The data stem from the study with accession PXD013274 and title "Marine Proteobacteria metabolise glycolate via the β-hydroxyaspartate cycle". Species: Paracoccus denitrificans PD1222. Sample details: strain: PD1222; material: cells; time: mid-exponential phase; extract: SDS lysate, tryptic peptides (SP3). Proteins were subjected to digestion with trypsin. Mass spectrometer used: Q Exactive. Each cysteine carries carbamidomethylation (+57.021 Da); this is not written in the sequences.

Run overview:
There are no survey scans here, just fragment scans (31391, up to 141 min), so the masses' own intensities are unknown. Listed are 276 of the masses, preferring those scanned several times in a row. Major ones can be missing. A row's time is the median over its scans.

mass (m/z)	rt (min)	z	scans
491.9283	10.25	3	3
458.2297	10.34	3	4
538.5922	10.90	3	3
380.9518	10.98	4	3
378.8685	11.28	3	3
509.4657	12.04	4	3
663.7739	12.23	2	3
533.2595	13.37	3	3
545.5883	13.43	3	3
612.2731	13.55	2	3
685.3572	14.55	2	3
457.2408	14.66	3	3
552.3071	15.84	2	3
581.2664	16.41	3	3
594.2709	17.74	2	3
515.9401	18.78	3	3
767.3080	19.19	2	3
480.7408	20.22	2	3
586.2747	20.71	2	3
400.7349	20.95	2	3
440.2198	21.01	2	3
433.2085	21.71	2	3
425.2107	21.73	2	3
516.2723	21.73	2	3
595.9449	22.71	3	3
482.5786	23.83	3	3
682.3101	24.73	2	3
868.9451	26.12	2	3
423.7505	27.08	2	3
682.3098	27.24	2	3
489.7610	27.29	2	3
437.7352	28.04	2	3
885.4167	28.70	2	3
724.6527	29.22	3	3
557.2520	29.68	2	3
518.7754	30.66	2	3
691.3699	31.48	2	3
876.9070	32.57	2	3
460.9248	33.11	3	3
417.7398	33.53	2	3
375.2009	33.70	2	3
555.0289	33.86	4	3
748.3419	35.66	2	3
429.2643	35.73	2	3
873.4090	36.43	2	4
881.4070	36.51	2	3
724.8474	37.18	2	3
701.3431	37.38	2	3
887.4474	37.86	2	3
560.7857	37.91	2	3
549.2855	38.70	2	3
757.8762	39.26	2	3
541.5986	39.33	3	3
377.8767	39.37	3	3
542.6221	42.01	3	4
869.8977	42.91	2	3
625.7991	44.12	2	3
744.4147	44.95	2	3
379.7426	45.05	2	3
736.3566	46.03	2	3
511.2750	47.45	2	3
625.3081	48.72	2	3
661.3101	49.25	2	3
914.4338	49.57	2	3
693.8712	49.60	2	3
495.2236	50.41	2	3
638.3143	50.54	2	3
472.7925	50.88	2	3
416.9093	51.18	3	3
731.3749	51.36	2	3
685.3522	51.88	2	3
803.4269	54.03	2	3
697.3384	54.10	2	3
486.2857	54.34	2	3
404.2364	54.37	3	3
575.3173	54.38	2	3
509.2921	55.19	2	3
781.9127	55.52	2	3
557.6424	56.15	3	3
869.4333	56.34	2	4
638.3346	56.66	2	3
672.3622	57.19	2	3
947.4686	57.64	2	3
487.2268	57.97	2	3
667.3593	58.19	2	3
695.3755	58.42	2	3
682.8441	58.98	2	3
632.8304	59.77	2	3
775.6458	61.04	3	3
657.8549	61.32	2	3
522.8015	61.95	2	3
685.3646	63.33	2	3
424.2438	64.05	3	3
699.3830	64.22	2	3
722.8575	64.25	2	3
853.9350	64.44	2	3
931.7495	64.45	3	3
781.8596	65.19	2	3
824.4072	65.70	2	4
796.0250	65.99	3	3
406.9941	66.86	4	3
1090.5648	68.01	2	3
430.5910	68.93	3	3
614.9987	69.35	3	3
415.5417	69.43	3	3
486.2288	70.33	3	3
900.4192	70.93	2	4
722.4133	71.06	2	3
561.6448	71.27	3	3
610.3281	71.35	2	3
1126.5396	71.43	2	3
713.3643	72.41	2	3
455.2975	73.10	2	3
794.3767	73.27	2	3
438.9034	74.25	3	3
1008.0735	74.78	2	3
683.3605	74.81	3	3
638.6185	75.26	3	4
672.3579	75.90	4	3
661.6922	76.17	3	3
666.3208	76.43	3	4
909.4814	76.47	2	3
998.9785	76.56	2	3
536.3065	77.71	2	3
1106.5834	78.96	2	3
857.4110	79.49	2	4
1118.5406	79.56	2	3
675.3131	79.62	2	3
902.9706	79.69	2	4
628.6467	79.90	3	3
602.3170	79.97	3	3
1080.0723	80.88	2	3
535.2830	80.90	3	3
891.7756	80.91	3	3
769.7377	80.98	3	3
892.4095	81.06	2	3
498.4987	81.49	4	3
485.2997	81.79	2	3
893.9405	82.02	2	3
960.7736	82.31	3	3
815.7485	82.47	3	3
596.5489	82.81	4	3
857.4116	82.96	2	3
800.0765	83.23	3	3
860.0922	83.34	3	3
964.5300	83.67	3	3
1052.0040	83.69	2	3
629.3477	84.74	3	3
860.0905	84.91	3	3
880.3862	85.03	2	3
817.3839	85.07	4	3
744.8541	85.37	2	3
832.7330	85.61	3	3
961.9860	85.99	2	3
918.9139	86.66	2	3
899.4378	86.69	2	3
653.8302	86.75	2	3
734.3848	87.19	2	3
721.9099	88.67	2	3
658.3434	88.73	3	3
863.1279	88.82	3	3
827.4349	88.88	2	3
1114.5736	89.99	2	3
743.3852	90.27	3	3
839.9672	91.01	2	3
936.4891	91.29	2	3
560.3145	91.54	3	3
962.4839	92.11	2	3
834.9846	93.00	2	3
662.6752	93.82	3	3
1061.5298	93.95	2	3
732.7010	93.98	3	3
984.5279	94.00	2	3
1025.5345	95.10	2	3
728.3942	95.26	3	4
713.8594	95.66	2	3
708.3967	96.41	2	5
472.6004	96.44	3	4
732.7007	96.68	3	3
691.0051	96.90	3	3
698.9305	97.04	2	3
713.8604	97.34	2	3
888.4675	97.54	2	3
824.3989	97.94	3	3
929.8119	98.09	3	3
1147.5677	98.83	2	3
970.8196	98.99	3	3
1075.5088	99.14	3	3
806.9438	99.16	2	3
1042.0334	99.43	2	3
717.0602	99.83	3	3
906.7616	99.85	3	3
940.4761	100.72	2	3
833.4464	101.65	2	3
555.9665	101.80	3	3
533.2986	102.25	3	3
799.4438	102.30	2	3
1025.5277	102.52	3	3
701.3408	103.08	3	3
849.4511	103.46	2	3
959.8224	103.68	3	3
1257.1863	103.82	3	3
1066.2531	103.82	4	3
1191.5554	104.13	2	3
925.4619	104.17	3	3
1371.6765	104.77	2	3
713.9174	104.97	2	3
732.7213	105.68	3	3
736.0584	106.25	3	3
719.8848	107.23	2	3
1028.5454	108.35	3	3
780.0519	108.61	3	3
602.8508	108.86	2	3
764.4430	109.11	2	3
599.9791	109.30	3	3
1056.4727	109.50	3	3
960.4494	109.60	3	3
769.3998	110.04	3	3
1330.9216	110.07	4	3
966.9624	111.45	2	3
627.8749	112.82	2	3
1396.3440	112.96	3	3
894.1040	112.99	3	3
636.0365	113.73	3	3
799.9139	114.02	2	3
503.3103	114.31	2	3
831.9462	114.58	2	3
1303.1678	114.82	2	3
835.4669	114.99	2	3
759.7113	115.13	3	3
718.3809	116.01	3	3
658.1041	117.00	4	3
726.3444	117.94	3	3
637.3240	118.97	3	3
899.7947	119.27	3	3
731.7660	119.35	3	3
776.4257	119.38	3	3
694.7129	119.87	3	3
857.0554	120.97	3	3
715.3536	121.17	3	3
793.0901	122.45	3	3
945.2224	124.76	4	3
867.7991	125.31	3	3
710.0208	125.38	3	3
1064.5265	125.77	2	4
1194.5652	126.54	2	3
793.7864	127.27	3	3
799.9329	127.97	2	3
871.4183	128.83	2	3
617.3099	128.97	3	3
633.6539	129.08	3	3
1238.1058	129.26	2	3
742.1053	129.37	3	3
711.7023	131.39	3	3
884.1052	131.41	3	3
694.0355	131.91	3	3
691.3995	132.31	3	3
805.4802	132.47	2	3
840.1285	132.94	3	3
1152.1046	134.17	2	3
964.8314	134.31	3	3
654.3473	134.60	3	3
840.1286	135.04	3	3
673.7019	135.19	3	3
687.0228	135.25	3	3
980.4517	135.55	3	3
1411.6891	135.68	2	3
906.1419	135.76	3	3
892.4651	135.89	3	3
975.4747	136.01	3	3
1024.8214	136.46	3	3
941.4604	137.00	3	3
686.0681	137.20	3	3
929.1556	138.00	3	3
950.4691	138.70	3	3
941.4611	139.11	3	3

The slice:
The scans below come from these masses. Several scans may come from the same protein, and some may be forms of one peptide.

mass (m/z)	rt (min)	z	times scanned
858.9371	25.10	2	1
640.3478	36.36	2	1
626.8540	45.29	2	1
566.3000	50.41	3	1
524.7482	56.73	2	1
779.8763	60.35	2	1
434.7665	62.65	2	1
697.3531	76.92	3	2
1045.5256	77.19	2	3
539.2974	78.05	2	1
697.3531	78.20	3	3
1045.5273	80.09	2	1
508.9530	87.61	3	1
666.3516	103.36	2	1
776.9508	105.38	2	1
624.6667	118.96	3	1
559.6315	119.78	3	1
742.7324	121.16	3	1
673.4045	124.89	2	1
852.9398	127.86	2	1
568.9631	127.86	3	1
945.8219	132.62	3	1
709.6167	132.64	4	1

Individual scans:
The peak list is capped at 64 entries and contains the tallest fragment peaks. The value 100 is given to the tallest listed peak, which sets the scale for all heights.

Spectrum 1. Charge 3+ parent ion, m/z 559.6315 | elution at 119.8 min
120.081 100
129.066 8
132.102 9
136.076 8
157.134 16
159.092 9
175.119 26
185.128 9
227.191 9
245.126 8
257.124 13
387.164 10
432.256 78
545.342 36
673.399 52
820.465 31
Peak identities: 175.119: y1; 432.256: y4; 545.342: y5; 673.399: y7; 820.465: y8; 129.066: b2; 257.124: b3; 245.126: y2-NH3; 157.134: AI-CO internal; 185.128: AI internal; 120.081: immonium F
Best candidate: AGQLLDQMFGAIGLSR (prob. 0.90)
Source protein: Type-4 uracil-DNA glycosylase (Pden_0438, A1AZ58)

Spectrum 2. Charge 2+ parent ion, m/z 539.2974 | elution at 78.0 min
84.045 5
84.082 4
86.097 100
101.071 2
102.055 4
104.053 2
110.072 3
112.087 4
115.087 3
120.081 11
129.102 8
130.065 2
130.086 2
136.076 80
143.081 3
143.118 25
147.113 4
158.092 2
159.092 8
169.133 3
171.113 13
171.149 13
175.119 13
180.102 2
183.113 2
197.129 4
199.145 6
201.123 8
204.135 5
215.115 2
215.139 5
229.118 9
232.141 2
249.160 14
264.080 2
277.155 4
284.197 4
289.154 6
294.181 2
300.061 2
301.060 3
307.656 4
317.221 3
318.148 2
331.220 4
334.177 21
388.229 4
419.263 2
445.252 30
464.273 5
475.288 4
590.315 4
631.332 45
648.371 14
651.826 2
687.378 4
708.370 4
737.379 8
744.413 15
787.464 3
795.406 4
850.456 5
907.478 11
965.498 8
Peak identities: 175.119: y1; 232.141: y2; 388.229: y4; 445.252: y5; 631.332: y6; 744.413: y7; 907.478: y8; 171.113: b2; 334.177: b3; 158.092: y1-NH3; 215.115: y2-NH3; 307.656: y6-NH3^2; 143.118: a2; 249.160: IY-CO internal; 277.155: IY internal; 86.097: immonium L/I; 112.087: immonium R-NH3; 136.076: immonium Y; 159.092: immonium W
Best candidate: GIYLWGGVGR (prob. 0.98)
Source protein: AFG1-family ATPase (Pden_1989, A1B3I7)

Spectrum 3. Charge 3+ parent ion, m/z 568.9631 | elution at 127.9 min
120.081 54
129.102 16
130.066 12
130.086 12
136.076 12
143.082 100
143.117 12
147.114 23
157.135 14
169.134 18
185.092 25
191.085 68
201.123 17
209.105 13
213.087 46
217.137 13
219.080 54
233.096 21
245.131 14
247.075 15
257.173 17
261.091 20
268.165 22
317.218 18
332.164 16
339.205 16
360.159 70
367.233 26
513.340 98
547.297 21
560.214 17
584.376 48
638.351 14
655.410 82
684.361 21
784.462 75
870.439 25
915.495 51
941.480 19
Peak identities: 147.114: y1; 317.218: y3; 513.340: y5; 257.173: y5^2; 584.376: y6; 655.410: y7; 784.462: y8; 915.495: y9; 219.080: b2; 332.164: b3; 129.102: y1-H2O; 130.086: y1-NH3; 560.214: b5-H2O; 191.085: a2; 143.082: AA internal; 217.137: ML-CO internal; 233.096: ME-CO internal; 245.131: ML internal; 247.075: MD internal; 261.091: ME internal; 268.165: APV internal; 339.205: AAPV internal; 360.159: LMD internal; 367.233: PVAV internal
Best candidate: SMLMDLVMEAAPVAVK (prob. 0.99)
Source protein: AFG1-family ATPase (Pden_1989, A1B3I7)

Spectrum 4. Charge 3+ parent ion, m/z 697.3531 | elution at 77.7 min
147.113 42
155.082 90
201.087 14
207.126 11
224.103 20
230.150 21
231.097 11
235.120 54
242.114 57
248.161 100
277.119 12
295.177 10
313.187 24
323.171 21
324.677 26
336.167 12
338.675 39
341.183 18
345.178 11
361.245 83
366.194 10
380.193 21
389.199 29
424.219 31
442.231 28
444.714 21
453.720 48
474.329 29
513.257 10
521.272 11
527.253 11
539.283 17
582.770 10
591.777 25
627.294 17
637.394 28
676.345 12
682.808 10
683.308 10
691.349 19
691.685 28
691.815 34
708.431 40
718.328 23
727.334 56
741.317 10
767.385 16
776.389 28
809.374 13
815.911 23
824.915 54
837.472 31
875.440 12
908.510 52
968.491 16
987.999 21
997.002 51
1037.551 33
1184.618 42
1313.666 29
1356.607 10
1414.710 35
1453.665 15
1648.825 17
Peak identities: 147.113: y1; 248.161: y2; 361.245: y3; 474.329: y4; 637.394: y5; 708.431: y6; 837.472: y7; 908.510: y8; 1037.551: y9; 1184.618: y10; 1313.666: y11; 1414.710: y12; 776.389: y13^2; 1648.825: y14; 824.915: y14^2; 875.440: y15^2; 968.491: y17^2; 997.002: y18^2; 155.082: b2; 242.114: b3; 341.183: b4; 442.231: b5; 539.283: b6; 676.345: b7; 338.675: b7^2; 389.199: b8^2; 453.720: b9^2; 527.253: b10^2; 591.777: b11^2; 627.294: b12^2; 691.815: b13^2; 1453.665: b14; 727.334: b14^2; 230.150: y2-H2O; 767.385: y13-H2O^2; 815.911: y14-H2O^2; 987.999: y18-H2O^2; 224.103: b3-H2O; 323.171: b4-H2O; 424.219: b5-H2O; 521.272: b6-H2O; 380.193: b8-H2O^2; 444.714: b9-H2O^2; 582.770: b11-H2O^2; 682.808: b13-H2O^2; 718.328: b14-H2O^2; 313.187: a4; 691.349: prec-H2O^3; 691.685: prec-NH3^3; 201.087: EA internal; 207.126: PH-CO internal; 231.097: TE internal; 235.120: PH internal; 277.119: EF internal; 336.167: TPH internal; 345.178: GSVT internal; 741.317: PHTEFE internal; 683.308: b13-H2O^2 iso1
Best candidate: PGSVTPHTEFEAEAYILTK (prob. 0.90)
Source protein: Elongation factor Tu (tuf1, A1B002)

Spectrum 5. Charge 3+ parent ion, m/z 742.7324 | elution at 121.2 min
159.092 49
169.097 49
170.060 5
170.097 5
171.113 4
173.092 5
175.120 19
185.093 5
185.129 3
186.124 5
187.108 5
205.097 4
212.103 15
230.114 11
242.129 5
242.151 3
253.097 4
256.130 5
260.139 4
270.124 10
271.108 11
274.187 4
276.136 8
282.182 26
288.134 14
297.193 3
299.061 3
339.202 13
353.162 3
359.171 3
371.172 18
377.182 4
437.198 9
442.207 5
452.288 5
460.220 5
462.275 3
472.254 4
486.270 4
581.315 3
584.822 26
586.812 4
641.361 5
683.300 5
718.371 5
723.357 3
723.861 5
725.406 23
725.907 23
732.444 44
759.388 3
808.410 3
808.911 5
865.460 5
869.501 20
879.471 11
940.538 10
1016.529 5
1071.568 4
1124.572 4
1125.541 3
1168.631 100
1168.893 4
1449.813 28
Peak identities: 175.120: y1; 732.444: y6; 869.501: y7; 940.538: y8; 1168.631: y10; 584.822: y10^2; 641.361: y11^2; 1449.813: y13; 725.406: y13^2; 288.134: b2; 460.220: b4; 270.124: b2-H2O; 371.172: b3-H2O; 442.207: b4-H2O; 759.388: b7-H2O; 260.139: a2; 169.097: PA internal; 171.113: GL internal; 173.092: TA internal; 185.129: AL internal; 205.097: FG internal; 276.136: AFG internal; 282.182: LPA internal; 339.202: GLPA internal; 377.182: TAFG internal; 437.198: PMAH internal; 581.315: PALPMA internal; 159.092: immonium W; 725.907: y13^2 iso1
Best candidate: WTTAFGLPALPMAHPAYLLR (prob. 0.99)
Source protein: Type-4 uracil-DNA glycosylase (Pden_0438, A1AZ58)

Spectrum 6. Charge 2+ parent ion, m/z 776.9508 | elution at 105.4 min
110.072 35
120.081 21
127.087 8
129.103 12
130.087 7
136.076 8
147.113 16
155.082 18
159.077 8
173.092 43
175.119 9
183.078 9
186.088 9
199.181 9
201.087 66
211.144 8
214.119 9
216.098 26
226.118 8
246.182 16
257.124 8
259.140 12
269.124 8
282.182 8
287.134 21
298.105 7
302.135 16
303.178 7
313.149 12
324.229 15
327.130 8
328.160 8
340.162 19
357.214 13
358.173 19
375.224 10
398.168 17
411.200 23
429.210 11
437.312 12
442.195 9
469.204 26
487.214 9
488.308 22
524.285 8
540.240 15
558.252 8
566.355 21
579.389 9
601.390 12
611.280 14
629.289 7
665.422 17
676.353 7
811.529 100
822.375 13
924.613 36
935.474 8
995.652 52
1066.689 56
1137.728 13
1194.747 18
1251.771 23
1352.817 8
Peak identities: 147.113: y1; 246.182: y2; 375.224: y3; 488.308: y4; 601.390: y5; 811.529: y7; 924.613: y8; 995.652: y9; 1066.689: y10; 1137.728: y11; 1194.747: y12; 1251.771: y13; 1352.817: y14; 201.087: b2; 302.135: b3; 487.214: b6; 558.252: b7; 629.289: b8; 129.103: y1-H2O; 130.087: y1-NH3; 357.214: y3-H2O; 183.078: b2-H2O; 398.168: b5-H2O; 469.204: b6-H2O; 540.240: b7-H2O; 611.280: b8-H2O; 173.092: a2; 159.077: TG internal; 186.088: GGA internal; 211.144: LP internal; 214.119: AAA internal; 216.098: TGG internal; 257.124: GGAA internal; 282.182: ALP internal; 287.134: TGGA internal; 324.229: LPL internal; 437.312: LPLL internal; 566.355: PLLLE internal; 665.422: PLLLEV internal
Best candidate: AETGGAAALPLLLEVK (prob. 0.98)
Source protein: AFG1-family ATPase (Pden_1989, A1B3I7)

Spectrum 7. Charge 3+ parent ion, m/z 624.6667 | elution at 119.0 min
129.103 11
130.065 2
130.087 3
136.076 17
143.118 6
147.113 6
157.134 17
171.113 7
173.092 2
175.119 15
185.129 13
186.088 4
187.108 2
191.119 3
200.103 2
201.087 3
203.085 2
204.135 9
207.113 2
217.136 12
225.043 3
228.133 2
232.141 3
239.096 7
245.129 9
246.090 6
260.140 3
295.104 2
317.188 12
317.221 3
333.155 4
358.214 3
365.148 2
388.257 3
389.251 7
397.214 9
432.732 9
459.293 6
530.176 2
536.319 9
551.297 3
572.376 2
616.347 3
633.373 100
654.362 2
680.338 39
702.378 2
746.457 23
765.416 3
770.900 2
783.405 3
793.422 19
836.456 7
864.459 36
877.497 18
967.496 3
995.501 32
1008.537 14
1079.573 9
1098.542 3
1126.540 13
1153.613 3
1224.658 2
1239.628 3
Peak identities: 175.119: y1; 389.251: y3; 536.319: y4; 633.373: y5; 317.188: y5^2; 746.457: y6; 877.497: y7; 1008.537: y8; 1079.573: y9; 551.297: b5; 680.338: b6; 793.422: b7; 397.214: b7^2; 864.459: b8; 432.732: b8^2; 995.501: b9; 1126.540: b10; 1239.628: b11; 616.347: y5-NH3; 1098.542: a10; 157.134: IA-CO internal; 173.092: AE-CO internal; 185.129: IA internal; 201.087: AE internal; 203.085: AM internal; 217.136: PF-CO internal; 245.129: PF internal; 358.214: LPF internal
Best candidate: RPEPAEIAMMLPFLTR (prob. 0.99)
Source protein: Type-4 uracil-DNA glycosylase (Pden_0438, A1AZ58)

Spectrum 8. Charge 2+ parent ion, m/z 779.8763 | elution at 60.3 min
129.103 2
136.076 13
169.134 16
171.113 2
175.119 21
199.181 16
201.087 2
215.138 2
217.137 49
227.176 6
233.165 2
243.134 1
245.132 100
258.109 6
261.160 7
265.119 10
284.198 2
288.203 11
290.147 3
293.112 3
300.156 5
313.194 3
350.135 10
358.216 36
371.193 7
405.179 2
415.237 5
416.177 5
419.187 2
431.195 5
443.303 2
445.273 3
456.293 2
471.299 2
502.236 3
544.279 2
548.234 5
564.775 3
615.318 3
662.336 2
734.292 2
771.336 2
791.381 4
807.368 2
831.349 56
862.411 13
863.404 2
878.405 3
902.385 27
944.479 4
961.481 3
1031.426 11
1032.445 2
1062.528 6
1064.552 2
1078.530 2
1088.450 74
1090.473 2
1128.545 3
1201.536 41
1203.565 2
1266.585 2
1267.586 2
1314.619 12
Peak identities: 175.119: y1; 290.147: y2; 419.187: y3; 548.234: y4; 734.292: y6; 831.349: y7; 416.177: y7^2; 902.385: y8; 1031.426: y9; 1088.450: y10; 1201.536: y11; 1314.619: y12; 245.132: b2; 358.216: b3; 471.299: b4; 217.137: a2; 443.303: a4; 171.113: IG internal; 199.181: II-CO internal; 201.087: EA internal; 227.176: II internal; 258.109: GEA internal; 284.198: IIG internal; 300.156: IGE internal; 371.193: IGEA internal; 415.237: MIIG internal
Best candidate: IMIIGEAPGEEEDR (prob. 0.99)
Source protein: Type-4 uracil-DNA glycosylase (Pden_0438, A1AZ58)
Likely interfering peptide: YEGM(ox)TVAEMQDLR, 2+, precursor 779.85. Ions: 288.203: y2; 293.112: b2; 350.135: b3; 862.411: y7; 961.481: y8; 1062.528: y9; 1266.585: y11

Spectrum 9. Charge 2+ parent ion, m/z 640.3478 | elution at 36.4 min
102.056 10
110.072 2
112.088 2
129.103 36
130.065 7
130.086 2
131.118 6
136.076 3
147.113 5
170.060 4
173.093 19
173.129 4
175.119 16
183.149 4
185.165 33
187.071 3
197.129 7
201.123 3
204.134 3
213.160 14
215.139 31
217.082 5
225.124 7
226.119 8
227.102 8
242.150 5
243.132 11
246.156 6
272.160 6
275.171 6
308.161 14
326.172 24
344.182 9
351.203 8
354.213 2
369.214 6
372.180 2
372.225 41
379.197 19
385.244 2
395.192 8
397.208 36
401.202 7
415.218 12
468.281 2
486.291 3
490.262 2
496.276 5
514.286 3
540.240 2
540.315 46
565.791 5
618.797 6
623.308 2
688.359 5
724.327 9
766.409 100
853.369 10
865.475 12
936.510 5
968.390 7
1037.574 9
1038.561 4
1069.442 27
Peak identities: 147.113: y1; 275.171: y2; 372.225: y3; 540.315: y5; 766.409: y7; 865.475: y8; 936.510: y9; 1037.574: y10; 243.132: b2; 344.182: b3; 415.218: b4; 514.286: b5; 129.103: y1-H2O; 130.086: y1-NH3; 354.213: y3-H2O; 225.124: b2-H2O; 326.172: b3-H2O; 397.208: b4-H2O; 496.276: b5-H2O; 102.056: a1; 215.139: a2; 486.291: a5; 173.093: TA internal; 197.129: VP internal; 226.119: PQ internal; 227.102: PE internal; 272.160: TAV internal; 369.214: TAVP internal; 385.244: LTAV internal; 395.192: PEPA internal
Best candidate: ELTAVPEPAPQK (prob. 0.99)
Source protein: AFG1-family ATPase (Pden_1989, A1B3I7)

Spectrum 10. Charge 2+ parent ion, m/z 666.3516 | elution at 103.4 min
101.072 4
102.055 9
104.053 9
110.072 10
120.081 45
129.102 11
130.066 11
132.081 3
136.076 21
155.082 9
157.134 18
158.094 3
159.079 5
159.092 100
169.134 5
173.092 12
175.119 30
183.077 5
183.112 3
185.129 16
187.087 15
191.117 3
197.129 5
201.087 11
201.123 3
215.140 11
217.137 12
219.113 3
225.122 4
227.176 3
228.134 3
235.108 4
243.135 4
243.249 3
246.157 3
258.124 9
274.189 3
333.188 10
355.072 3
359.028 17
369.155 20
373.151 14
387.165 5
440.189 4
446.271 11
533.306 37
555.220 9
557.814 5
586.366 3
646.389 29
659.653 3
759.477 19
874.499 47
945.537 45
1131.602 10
Peak identities: 175.119: y1; 246.157: y2; 333.188: y3; 446.271: y4; 533.306: y5; 646.389: y6; 759.477: y7; 874.499: y8; 945.537: y9; 1131.602: y10; 201.087: b2; 387.165: b3; 158.094: y1-NH3; 183.077: b2-H2O; 369.155: b3-H2O; 440.189: b4-H2O; 555.220: b5-H2O; 102.055: a1; 173.092: a2; 183.112: LS-H2O internal; 201.123: LS internal; 227.176: LL internal; 258.124: AW internal; 373.151: WAD internal; 159.092: immonium W
Best candidate: EAWADLLSLSAR (prob. 0.99)
Source protein: Type-4 uracil-DNA glycosylase (Pden_0438, A1AZ58)

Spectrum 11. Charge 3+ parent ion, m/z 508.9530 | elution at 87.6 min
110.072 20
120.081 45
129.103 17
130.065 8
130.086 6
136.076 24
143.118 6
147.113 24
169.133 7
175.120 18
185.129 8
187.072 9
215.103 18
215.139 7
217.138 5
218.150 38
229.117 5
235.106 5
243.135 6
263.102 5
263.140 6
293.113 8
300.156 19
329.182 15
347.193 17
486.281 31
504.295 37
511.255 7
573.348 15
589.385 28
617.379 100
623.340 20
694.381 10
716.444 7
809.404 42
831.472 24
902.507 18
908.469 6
Peak identities: 147.113: y1; 218.150: y2; 347.193: y3; 623.340: y5; 694.381: y6; 809.404: y7; 908.469: y8; 504.295: b4; 617.379: b5; 716.444: b6; 831.472: b7; 902.507: b8; 129.103: y1-H2O; 130.086: y1-NH3; 329.182: y3-H2O; 486.281: b4-H2O; 589.385: a5; 185.129: AL internal; 187.072: DA internal; 215.103: VD internal; 215.139: TL internal; 293.113: YE internal; 300.156: DAL internal; 120.081: immonium F; 136.076: immonium Y
Best candidate: RFVTLVDALYEAK (prob. 0.99)
Source protein: AFG1-family ATPase (Pden_1989, A1B3I7)

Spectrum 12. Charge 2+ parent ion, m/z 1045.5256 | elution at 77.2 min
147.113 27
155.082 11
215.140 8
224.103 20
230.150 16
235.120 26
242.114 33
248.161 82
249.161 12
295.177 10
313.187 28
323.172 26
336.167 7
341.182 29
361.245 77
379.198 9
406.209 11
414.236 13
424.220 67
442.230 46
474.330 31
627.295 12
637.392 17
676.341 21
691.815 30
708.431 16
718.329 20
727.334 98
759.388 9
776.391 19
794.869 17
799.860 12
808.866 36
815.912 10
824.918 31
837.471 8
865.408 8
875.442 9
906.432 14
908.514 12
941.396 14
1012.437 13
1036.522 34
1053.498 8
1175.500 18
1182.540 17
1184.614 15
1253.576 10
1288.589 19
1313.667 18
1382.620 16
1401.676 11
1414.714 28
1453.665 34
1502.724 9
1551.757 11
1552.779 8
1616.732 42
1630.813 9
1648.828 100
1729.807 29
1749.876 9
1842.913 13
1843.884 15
The same neutral mass as scan 4, at another charge. The peaks in common include scan 4's y8, y10, y11, y12, y13^2, y14, y14^2 and y15^2.
Peak identities: 147.113: y1; 248.161: y2; 361.245: y3; 474.330: y4; 637.392: y5; 708.431: y6; 837.471: y7; 908.514: y8; 1184.614: y10; 1313.667: y11; 1414.714: y12; 1551.757: y13; 776.391: y13^2; 1648.828: y14; 824.918: y14^2; 1749.876: y15; 875.442: y15^2; 155.082: b2; 242.114: b3; 341.182: b4; 442.230: b5; 676.341: b7; 906.432: b9; 1053.498: b10; 1182.540: b11; 1253.576: b12; 627.295: b12^2; 1382.620: b13; 691.815: b13^2; 1453.665: b14; 727.334: b14^2; 1616.732: b15; 808.866: b15^2; 1729.807: b16; 865.408: b16^2; 230.150: y2-H2O; 1630.813: y14-H2O; 815.912: y14-H2O^2; 224.103: b3-H2O; 323.172: b4-H2O; 424.220: b5-H2O; 759.388: b8-H2O; 718.329: b14-H2O^2; 799.860: b15-H2O^2; 313.187: a4; 414.236: a5; 1036.522: prec-H2O^2; 215.140: LT internal; 235.120: PH internal; 336.167: TPH internal
Best candidate: PGSVTPHTEFEAEAYILTK (prob. 0.90)
Source protein: Elongation factor Tu (tuf1, A1B002)

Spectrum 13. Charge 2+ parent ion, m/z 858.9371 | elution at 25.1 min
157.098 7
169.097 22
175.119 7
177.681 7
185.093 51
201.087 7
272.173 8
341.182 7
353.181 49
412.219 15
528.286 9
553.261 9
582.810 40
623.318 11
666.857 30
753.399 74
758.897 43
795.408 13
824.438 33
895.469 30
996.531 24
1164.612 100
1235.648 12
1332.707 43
Peak identities: 175.119: y1; 272.173: y2; 528.286: y5; 753.399: y7; 824.438: y8; 895.469: y9; 996.531: y10; 1164.612: y12; 582.810: y12^2; 1235.648: y13; 1332.707: y14; 666.857: y14^2; 758.897: y16^2; 201.087: b2; 553.261: b6; 157.098: PS-CO internal; 169.097: PA internal; 185.093: PS internal; 341.182: APAT internal; 353.181: PSPA internal; 412.219: PATAA internal
Best candidate: AEPSPAPATAAPQAANPR (prob. 0.99)
Source protein: Type-4 uracil-DNA glycosylase (Pden_0438, A1AZ58)

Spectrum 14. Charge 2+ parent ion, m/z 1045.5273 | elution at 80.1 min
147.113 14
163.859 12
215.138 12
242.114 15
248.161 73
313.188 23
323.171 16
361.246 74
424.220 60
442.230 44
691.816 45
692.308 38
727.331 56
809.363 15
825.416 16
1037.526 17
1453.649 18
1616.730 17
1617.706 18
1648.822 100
The same neutral mass as scan 4, in a different charge state, but 2 min later. Shared peaks include that scan's b5, b13^2, b14, b14^2, y1, y2, y3 and y14.
Peak identities: 147.113: y1; 248.161: y2; 361.246: y3; 1648.822: y14; 242.114: b3; 442.230: b5; 691.816: b13^2; 1453.649: b14; 727.331: b14^2; 1616.730: b15; 323.171: b4-H2O; 424.220: b5-H2O; 215.138: LT internal
Best candidate: PGSVTPHTEFEAEAYILTK (prob. 0.90)
Source protein: Elongation factor Tu (tuf1, A1B002)

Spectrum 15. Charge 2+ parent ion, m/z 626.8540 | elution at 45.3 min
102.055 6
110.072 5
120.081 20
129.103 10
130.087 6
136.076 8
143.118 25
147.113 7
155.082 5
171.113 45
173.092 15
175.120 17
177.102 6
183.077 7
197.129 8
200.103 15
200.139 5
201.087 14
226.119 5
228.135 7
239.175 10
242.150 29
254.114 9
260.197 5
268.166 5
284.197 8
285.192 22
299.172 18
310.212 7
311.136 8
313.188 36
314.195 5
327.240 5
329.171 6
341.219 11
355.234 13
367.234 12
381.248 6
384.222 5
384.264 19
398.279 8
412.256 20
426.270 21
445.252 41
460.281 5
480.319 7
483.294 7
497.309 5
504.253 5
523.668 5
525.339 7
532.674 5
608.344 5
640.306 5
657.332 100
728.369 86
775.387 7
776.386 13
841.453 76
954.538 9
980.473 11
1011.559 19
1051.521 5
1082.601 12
Peak identities: 175.120: y1; 445.252: y4; 657.332: y6; 329.171: y6^2; 728.369: y7; 841.453: y8; 954.538: y9; 1011.559: y10; 1082.601: y11; 171.113: b2; 242.150: b3; 299.172: b4; 412.256: b5; 525.339: b6; 640.306: y6-NH3; 143.118: a2; 384.264: a5; 200.103: AQ internal; 284.197: GLL internal; 313.188: AAGL internal; 355.234: AGLL internal
Best candidate: VAAGLLAPDAAQR (prob. 0.99)
Source protein: AFG1-family ATPase (Pden_1989, A1B3I7)

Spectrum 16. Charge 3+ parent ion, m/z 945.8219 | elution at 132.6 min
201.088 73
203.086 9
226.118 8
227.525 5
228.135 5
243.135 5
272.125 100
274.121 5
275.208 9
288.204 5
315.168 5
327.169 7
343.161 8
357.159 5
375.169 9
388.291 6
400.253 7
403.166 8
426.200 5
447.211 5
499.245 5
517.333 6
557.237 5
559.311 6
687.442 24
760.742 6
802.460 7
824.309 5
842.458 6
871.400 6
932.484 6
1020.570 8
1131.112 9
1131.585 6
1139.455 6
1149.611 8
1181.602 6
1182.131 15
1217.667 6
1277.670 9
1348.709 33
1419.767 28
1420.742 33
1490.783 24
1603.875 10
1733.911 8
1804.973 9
Peak identities: 275.208: y2; 388.291: y3; 517.333: y4; 687.442: y6; 802.460: y7; 1020.570: y9; 1149.611: y10; 1277.670: y11; 1348.709: y12; 1419.767: y13; 1490.783: y14; 1603.875: y15; 1131.112: y22^2; 201.088: b2; 272.125: b3; 403.166: b4; 1131.585: y10-H2O; 557.237: b6-H2O; 375.169: a4; 203.086: AM internal; 243.135: EL internal; 274.121: AMA internal; 315.168: ATAA internal
Best candidate: AEAMATAATTLAELAAAQEAFDGIELKK (prob. 0.99)
Source protein: Type-4 uracil-DNA glycosylase (Pden_0438, A1AZ58)

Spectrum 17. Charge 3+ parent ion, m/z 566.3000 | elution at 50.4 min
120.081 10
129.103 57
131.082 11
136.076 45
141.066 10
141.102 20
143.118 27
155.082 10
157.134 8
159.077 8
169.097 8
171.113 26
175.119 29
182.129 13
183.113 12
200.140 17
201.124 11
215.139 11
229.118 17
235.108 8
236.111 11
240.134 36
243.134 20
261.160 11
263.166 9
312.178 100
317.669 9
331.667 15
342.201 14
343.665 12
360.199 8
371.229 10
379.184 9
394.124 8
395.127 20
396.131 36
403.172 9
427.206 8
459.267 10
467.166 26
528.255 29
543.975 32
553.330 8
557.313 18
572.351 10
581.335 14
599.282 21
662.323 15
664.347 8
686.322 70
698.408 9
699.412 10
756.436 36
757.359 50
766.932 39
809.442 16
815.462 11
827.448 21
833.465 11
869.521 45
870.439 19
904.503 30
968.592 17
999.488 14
Peak identities: 175.119: y1; 312.178: y2; 427.206: y3; 528.255: y4; 599.282: y5; 686.322: y6; 343.665: y6^2; 757.359: y7; 379.184: y7^2; 870.439: y8; 999.488: y9; 371.229: b3; 698.408: b6; 827.448: b7; 240.134: b2-H2O; 581.335: b5-H2O; 809.442: b7-H2O; 342.201: LEV internal
Best candidate: EKLEVVELASATDHR (prob. 0.99)
Source protein: AFG1-family ATPase (Pden_1989, A1B3I7)

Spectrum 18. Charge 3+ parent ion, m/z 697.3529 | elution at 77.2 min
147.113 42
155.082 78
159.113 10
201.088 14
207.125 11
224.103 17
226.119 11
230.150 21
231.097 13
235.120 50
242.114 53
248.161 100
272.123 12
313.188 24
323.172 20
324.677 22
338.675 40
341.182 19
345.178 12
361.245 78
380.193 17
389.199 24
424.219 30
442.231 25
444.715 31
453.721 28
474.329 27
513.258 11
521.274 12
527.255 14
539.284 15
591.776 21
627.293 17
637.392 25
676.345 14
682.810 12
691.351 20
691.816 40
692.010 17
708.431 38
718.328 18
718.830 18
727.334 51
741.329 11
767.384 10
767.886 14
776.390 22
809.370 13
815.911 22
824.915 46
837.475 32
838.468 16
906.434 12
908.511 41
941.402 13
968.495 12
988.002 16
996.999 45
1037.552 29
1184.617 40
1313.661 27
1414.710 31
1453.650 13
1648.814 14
Same neutral mass as scan 12, at another charge and at about the same time. The peaks in common include that scan's y7, y8, y10, y11, y12, y13^2, y14 and y14^2.
Peak identities: 147.113: y1; 248.161: y2; 361.245: y3; 474.329: y4; 637.392: y5; 708.431: y6; 837.475: y7; 908.511: y8; 1037.552: y9; 1184.617: y10; 1313.661: y11; 1414.710: y12; 776.390: y13^2; 1648.814: y14; 824.915: y14^2; 968.495: y17^2; 996.999: y18^2; 155.082: b2; 242.114: b3; 341.182: b4; 442.231: b5; 539.284: b6; 676.345: b7; 338.675: b7^2; 389.199: b8^2; 906.434: b9; 453.721: b9^2; 527.255: b10^2; 591.776: b11^2; 627.293: b12^2; 691.816: b13^2; 1453.650: b14; 727.334: b14^2; 230.150: y2-H2O; 767.384: y13-H2O^2; 815.911: y14-H2O^2; 988.002: y18-H2O^2; 224.103: b3-H2O; 323.172: b4-H2O; 424.219: b5-H2O; 521.274: b6-H2O; 380.193: b8-H2O^2; 444.715: b9-H2O^2; 682.810: b13-H2O^2; 718.328: b14-H2O^2; 313.188: a4; 691.351: prec-H2O^3; 201.088: EA internal; 207.125: PH-CO internal; 231.097: TE internal; 235.120: PH internal; 272.123: AEA internal; 345.178: GSVT internal; 718.830: b14-H2O^2 iso1; 767.886: y13-H2O^2 iso1
Best candidate: PGSVTPHTEFEAEAYILTK (prob. 0.90)
Source protein: Elongation factor Tu (tuf1, A1B002)

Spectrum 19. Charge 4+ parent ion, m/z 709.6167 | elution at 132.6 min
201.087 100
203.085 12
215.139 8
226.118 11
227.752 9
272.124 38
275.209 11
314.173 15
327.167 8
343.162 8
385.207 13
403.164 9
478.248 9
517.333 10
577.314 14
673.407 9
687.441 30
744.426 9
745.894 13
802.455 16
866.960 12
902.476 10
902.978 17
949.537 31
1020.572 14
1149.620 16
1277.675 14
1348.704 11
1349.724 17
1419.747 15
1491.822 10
The same neutral mass as scan 16, in a different charge state and at about the same time. The peaks in common include that scan's y2, y4, y6, y9, y10, y11, y12 and y13.
Peak identities: 275.209: y2; 517.333: y4; 687.441: y6; 949.537: y8; 1020.572: y9; 1149.620: y10; 1277.675: y11; 1348.704: y12; 1419.747: y13; 745.894: y14^2; 866.960: y16^2; 902.476: y17^2; 201.087: b2; 272.124: b3; 403.164: b4; 203.085: AM internal; 215.139: TL internal; 314.173: LAE internal; 385.207: AELA internal; 902.978: y17^2 iso1
Best candidate: AEAMATAATTLAELAAAQEAFDGIELKK (prob. 0.99)
Source protein: Type-4 uracil-DNA glycosylase (Pden_0438, A1AZ58)

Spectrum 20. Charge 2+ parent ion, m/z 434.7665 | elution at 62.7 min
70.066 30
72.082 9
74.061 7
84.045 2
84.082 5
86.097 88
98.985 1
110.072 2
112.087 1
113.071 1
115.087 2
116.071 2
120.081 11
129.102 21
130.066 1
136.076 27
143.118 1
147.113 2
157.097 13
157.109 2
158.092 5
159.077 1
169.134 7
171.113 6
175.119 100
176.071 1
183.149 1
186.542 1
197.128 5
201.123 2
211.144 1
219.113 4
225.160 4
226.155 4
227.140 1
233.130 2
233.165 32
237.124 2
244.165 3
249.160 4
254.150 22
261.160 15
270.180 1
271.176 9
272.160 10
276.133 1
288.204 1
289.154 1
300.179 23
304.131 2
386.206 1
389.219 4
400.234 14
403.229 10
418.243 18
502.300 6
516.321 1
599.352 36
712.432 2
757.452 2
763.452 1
Peak identities: 175.119: y1; 403.229: y3; 502.300: y4; 599.352: y5; 300.179: y5^2; 712.432: y6; 157.097: b2; 270.180: b3; 157.109: y1-H2O; 158.092: y1-NH3; 386.206: y3-NH3; 129.102: a2; 169.134: PV-CO internal; 183.149: LP-CO internal; 197.128: PV internal; 211.144: LP internal; 70.066: immonium P; 72.082: immonium V; 86.097: immonium L/I; 112.087: immonium R-NH3
Best candidate: GVLPVLDR (prob. 0.98)
Source protein: AFG1-family ATPase (Pden_1989, A1B3I7)

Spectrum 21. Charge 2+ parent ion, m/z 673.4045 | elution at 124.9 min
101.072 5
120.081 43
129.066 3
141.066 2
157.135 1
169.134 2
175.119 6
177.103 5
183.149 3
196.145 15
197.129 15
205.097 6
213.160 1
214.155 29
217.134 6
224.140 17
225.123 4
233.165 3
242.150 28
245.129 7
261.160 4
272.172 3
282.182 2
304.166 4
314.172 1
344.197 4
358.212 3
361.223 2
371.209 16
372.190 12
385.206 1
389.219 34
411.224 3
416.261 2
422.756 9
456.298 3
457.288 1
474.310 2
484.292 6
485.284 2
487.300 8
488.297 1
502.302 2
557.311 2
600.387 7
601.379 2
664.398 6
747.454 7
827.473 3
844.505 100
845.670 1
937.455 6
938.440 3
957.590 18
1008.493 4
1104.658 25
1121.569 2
Peak identities: 175.119: y1; 416.261: y3; 487.300: y4; 600.387: y5; 747.454: y6; 844.505: y7; 422.756: y7^2; 957.590: y8; 1104.658: y9; 242.150: b2; 389.219: b3; 502.302: b4; 827.473: y7-NH3; 224.140: b2-H2O; 225.123: b2-NH3; 371.209: b3-H2O; 372.190: b3-NH3; 484.292: b4-H2O; 101.072: a1; 214.155: a2; 361.223: a3; 474.310: a4; 664.398: prec-H2O^2; 217.134: PF-CO internal; 233.165: LF-CO internal; 245.129: PF internal; 261.160: LF internal; 358.212: FLP internal; 557.311: PFIAQ internal; 120.081: immonium F
Best candidate: QLFLPFIAQIR (prob. 0.99)
Source protein: AFG1-family ATPase (Pden_1989, A1B3I7)

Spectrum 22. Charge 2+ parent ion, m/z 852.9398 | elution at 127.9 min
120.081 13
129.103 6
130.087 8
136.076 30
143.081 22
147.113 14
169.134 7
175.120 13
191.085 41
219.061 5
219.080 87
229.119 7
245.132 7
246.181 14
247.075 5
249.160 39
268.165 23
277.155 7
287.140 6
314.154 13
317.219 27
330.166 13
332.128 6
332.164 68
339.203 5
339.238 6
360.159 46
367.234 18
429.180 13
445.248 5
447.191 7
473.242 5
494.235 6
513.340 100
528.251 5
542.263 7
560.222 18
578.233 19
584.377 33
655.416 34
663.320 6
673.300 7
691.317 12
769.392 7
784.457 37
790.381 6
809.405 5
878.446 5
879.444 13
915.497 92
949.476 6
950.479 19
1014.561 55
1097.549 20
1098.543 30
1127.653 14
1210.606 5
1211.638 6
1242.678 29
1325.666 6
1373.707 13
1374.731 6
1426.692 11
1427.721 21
Same neutral mass as scan 3, in a different charge state and at about the same time. Shared peaks include that scan's b3, y1, y3, y5, y6, y7, y8 and y9.
Peak identities: 147.113: y1; 246.181: y2; 317.219: y3; 513.340: y5; 584.377: y6; 655.416: y7; 784.457: y8; 915.497: y9; 1014.561: y10; 1127.653: y11; 1242.678: y12; 1373.707: y13; 219.080: b2; 332.164: b3; 578.233: b5; 691.317: b6; 790.381: b7; 129.103: y1-H2O; 130.087: y1-NH3; 314.154: b3-H2O; 560.222: b5-H2O; 673.300: b6-H2O; 191.085: a2; 663.320: a6; 143.081: AA internal; 229.119: DL internal; 245.132: ML internal; 247.075: MD internal; 268.165: APV internal; 332.128: MEA internal; 339.203: AAPV internal; 360.159: LMD internal; 367.234: PVAV internal; 473.242: LMDL internal
Best candidate: SMLMDLVMEAAPVAVK (prob. 0.99)
Source protein: AFG1-family ATPase (Pden_1989, A1B3I7)

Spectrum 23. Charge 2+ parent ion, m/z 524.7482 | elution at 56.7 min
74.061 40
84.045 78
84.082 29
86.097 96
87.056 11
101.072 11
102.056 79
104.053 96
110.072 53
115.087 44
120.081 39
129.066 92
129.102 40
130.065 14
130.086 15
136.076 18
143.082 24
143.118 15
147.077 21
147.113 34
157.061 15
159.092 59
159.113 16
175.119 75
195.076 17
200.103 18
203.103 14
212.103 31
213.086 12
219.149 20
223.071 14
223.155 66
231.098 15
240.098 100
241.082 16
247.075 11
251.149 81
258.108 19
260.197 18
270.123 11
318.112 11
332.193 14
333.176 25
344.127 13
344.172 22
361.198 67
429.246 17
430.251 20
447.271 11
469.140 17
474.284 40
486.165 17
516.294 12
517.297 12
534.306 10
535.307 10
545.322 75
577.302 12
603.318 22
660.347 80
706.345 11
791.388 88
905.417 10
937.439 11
Peak identities: 175.119: y1; 361.198: y2; 474.284: y3; 545.322: y4; 660.347: y5; 791.388: y6; 258.108: b2; 344.172: y2-NH3; 240.098: b2-H2O; 241.082: b2-NH3; 486.165: b4-H2O; 102.056: a1; 247.075: MD internal; 318.112: MDA internal; 84.045: immonium E-H2O; 86.097: immonium L/I; 101.072: immonium Q; 104.053: immonium M; 159.092: immonium W
Best candidate: EQMDALWR (prob. 0.99)
Source protein: AFG1-family ATPase (Pden_1989, A1B3I7)

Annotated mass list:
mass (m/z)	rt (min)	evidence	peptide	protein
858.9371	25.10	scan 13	AEPSPAPATAAPQAANPR	Type-4 uracil-DNA glycosylase (A1AZ58)
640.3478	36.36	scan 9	ELTAVPEPAPQK	AFG1-family ATPase (A1B3I7)
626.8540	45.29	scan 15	VAAGLLAPDAAQR	AFG1-family ATPase (A1B3I7)
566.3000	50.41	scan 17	EKLEVVELASATDHR	AFG1-family ATPase (A1B3I7)
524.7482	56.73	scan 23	EQMDALWR	AFG1-family ATPase (A1B3I7)
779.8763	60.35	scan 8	IMIIGEAPGEEEDR	Type-4 uracil-DNA glycosylase (A1AZ58)
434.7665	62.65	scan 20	GVLPVLDR	AFG1-family ATPase (A1B3I7)
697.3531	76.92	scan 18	PGSVTPHTEFEAEAYILTK	tuf1
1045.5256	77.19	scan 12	PGSVTPHTEFEAEAYILTK	tuf1
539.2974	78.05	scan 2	GIYLWGGVGR	AFG1-family ATPase (A1B3I7)
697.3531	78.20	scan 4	PGSVTPHTEFEAEAYILTK	tuf1
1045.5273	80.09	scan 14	PGSVTPHTEFEAEAYILTK	tuf1
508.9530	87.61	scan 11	RFVTLVDALYEAK	AFG1-family ATPase (A1B3I7)
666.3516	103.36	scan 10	EAWADLLSLSAR	Type-4 uracil-DNA glycosylase (A1AZ58)
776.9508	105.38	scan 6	AETGGAAALPLLLEVK	AFG1-family ATPase (A1B3I7)
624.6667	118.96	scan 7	RPEPAEIAMMLPFLTR	Type-4 uracil-DNA glycosylase (A1AZ58)
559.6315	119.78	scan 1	AGQLLDQMFGAIGLSR	Type-4 uracil-DNA glycosylase (A1AZ58)
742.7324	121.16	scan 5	WTTAFGLPALPMAHPAYLLR	Type-4 uracil-DNA glycosylase (A1AZ58)
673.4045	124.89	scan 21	QLFLPFIAQIR	AFG1-family ATPase (A1B3I7)
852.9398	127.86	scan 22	SMLMDLVMEAAPVAVK	AFG1-family ATPase (A1B3I7)
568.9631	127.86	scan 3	SMLMDLVMEAAPVAVK	AFG1-family ATPase (A1B3I7)
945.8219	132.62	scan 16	AEAMATAATTLAELAAAQEAFDGIELKK	Type-4 uracil-DNA glycosylase (A1AZ58)
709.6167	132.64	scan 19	AEAMATAATTLAELAAAQEAFDGIELKK	Type-4 uracil-DNA glycosylase (A1AZ58)

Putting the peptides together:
- Scans 1, 5, 7, 8, 10, 13, 16 and 19: 7 peptides of Type-4 uracil-DNA glycosylase (Pden_0438, A1AZ58). These scans cover residues 47-64, 78-105, 121-134, 143-158, 182-197, 231-250 and 257-268 of its 271 residues.
- Scans 2, 3, 6, 9, 11, 15, 17, 20, 21, 22 and 23: 10 peptides of AFG1-family ATPase (Pden_1989, A1B3I7). These scans cover residues 12-32, 36-47, 67-76, 79-94, 185-210, 230-253 and 312-324 of its 368 residues.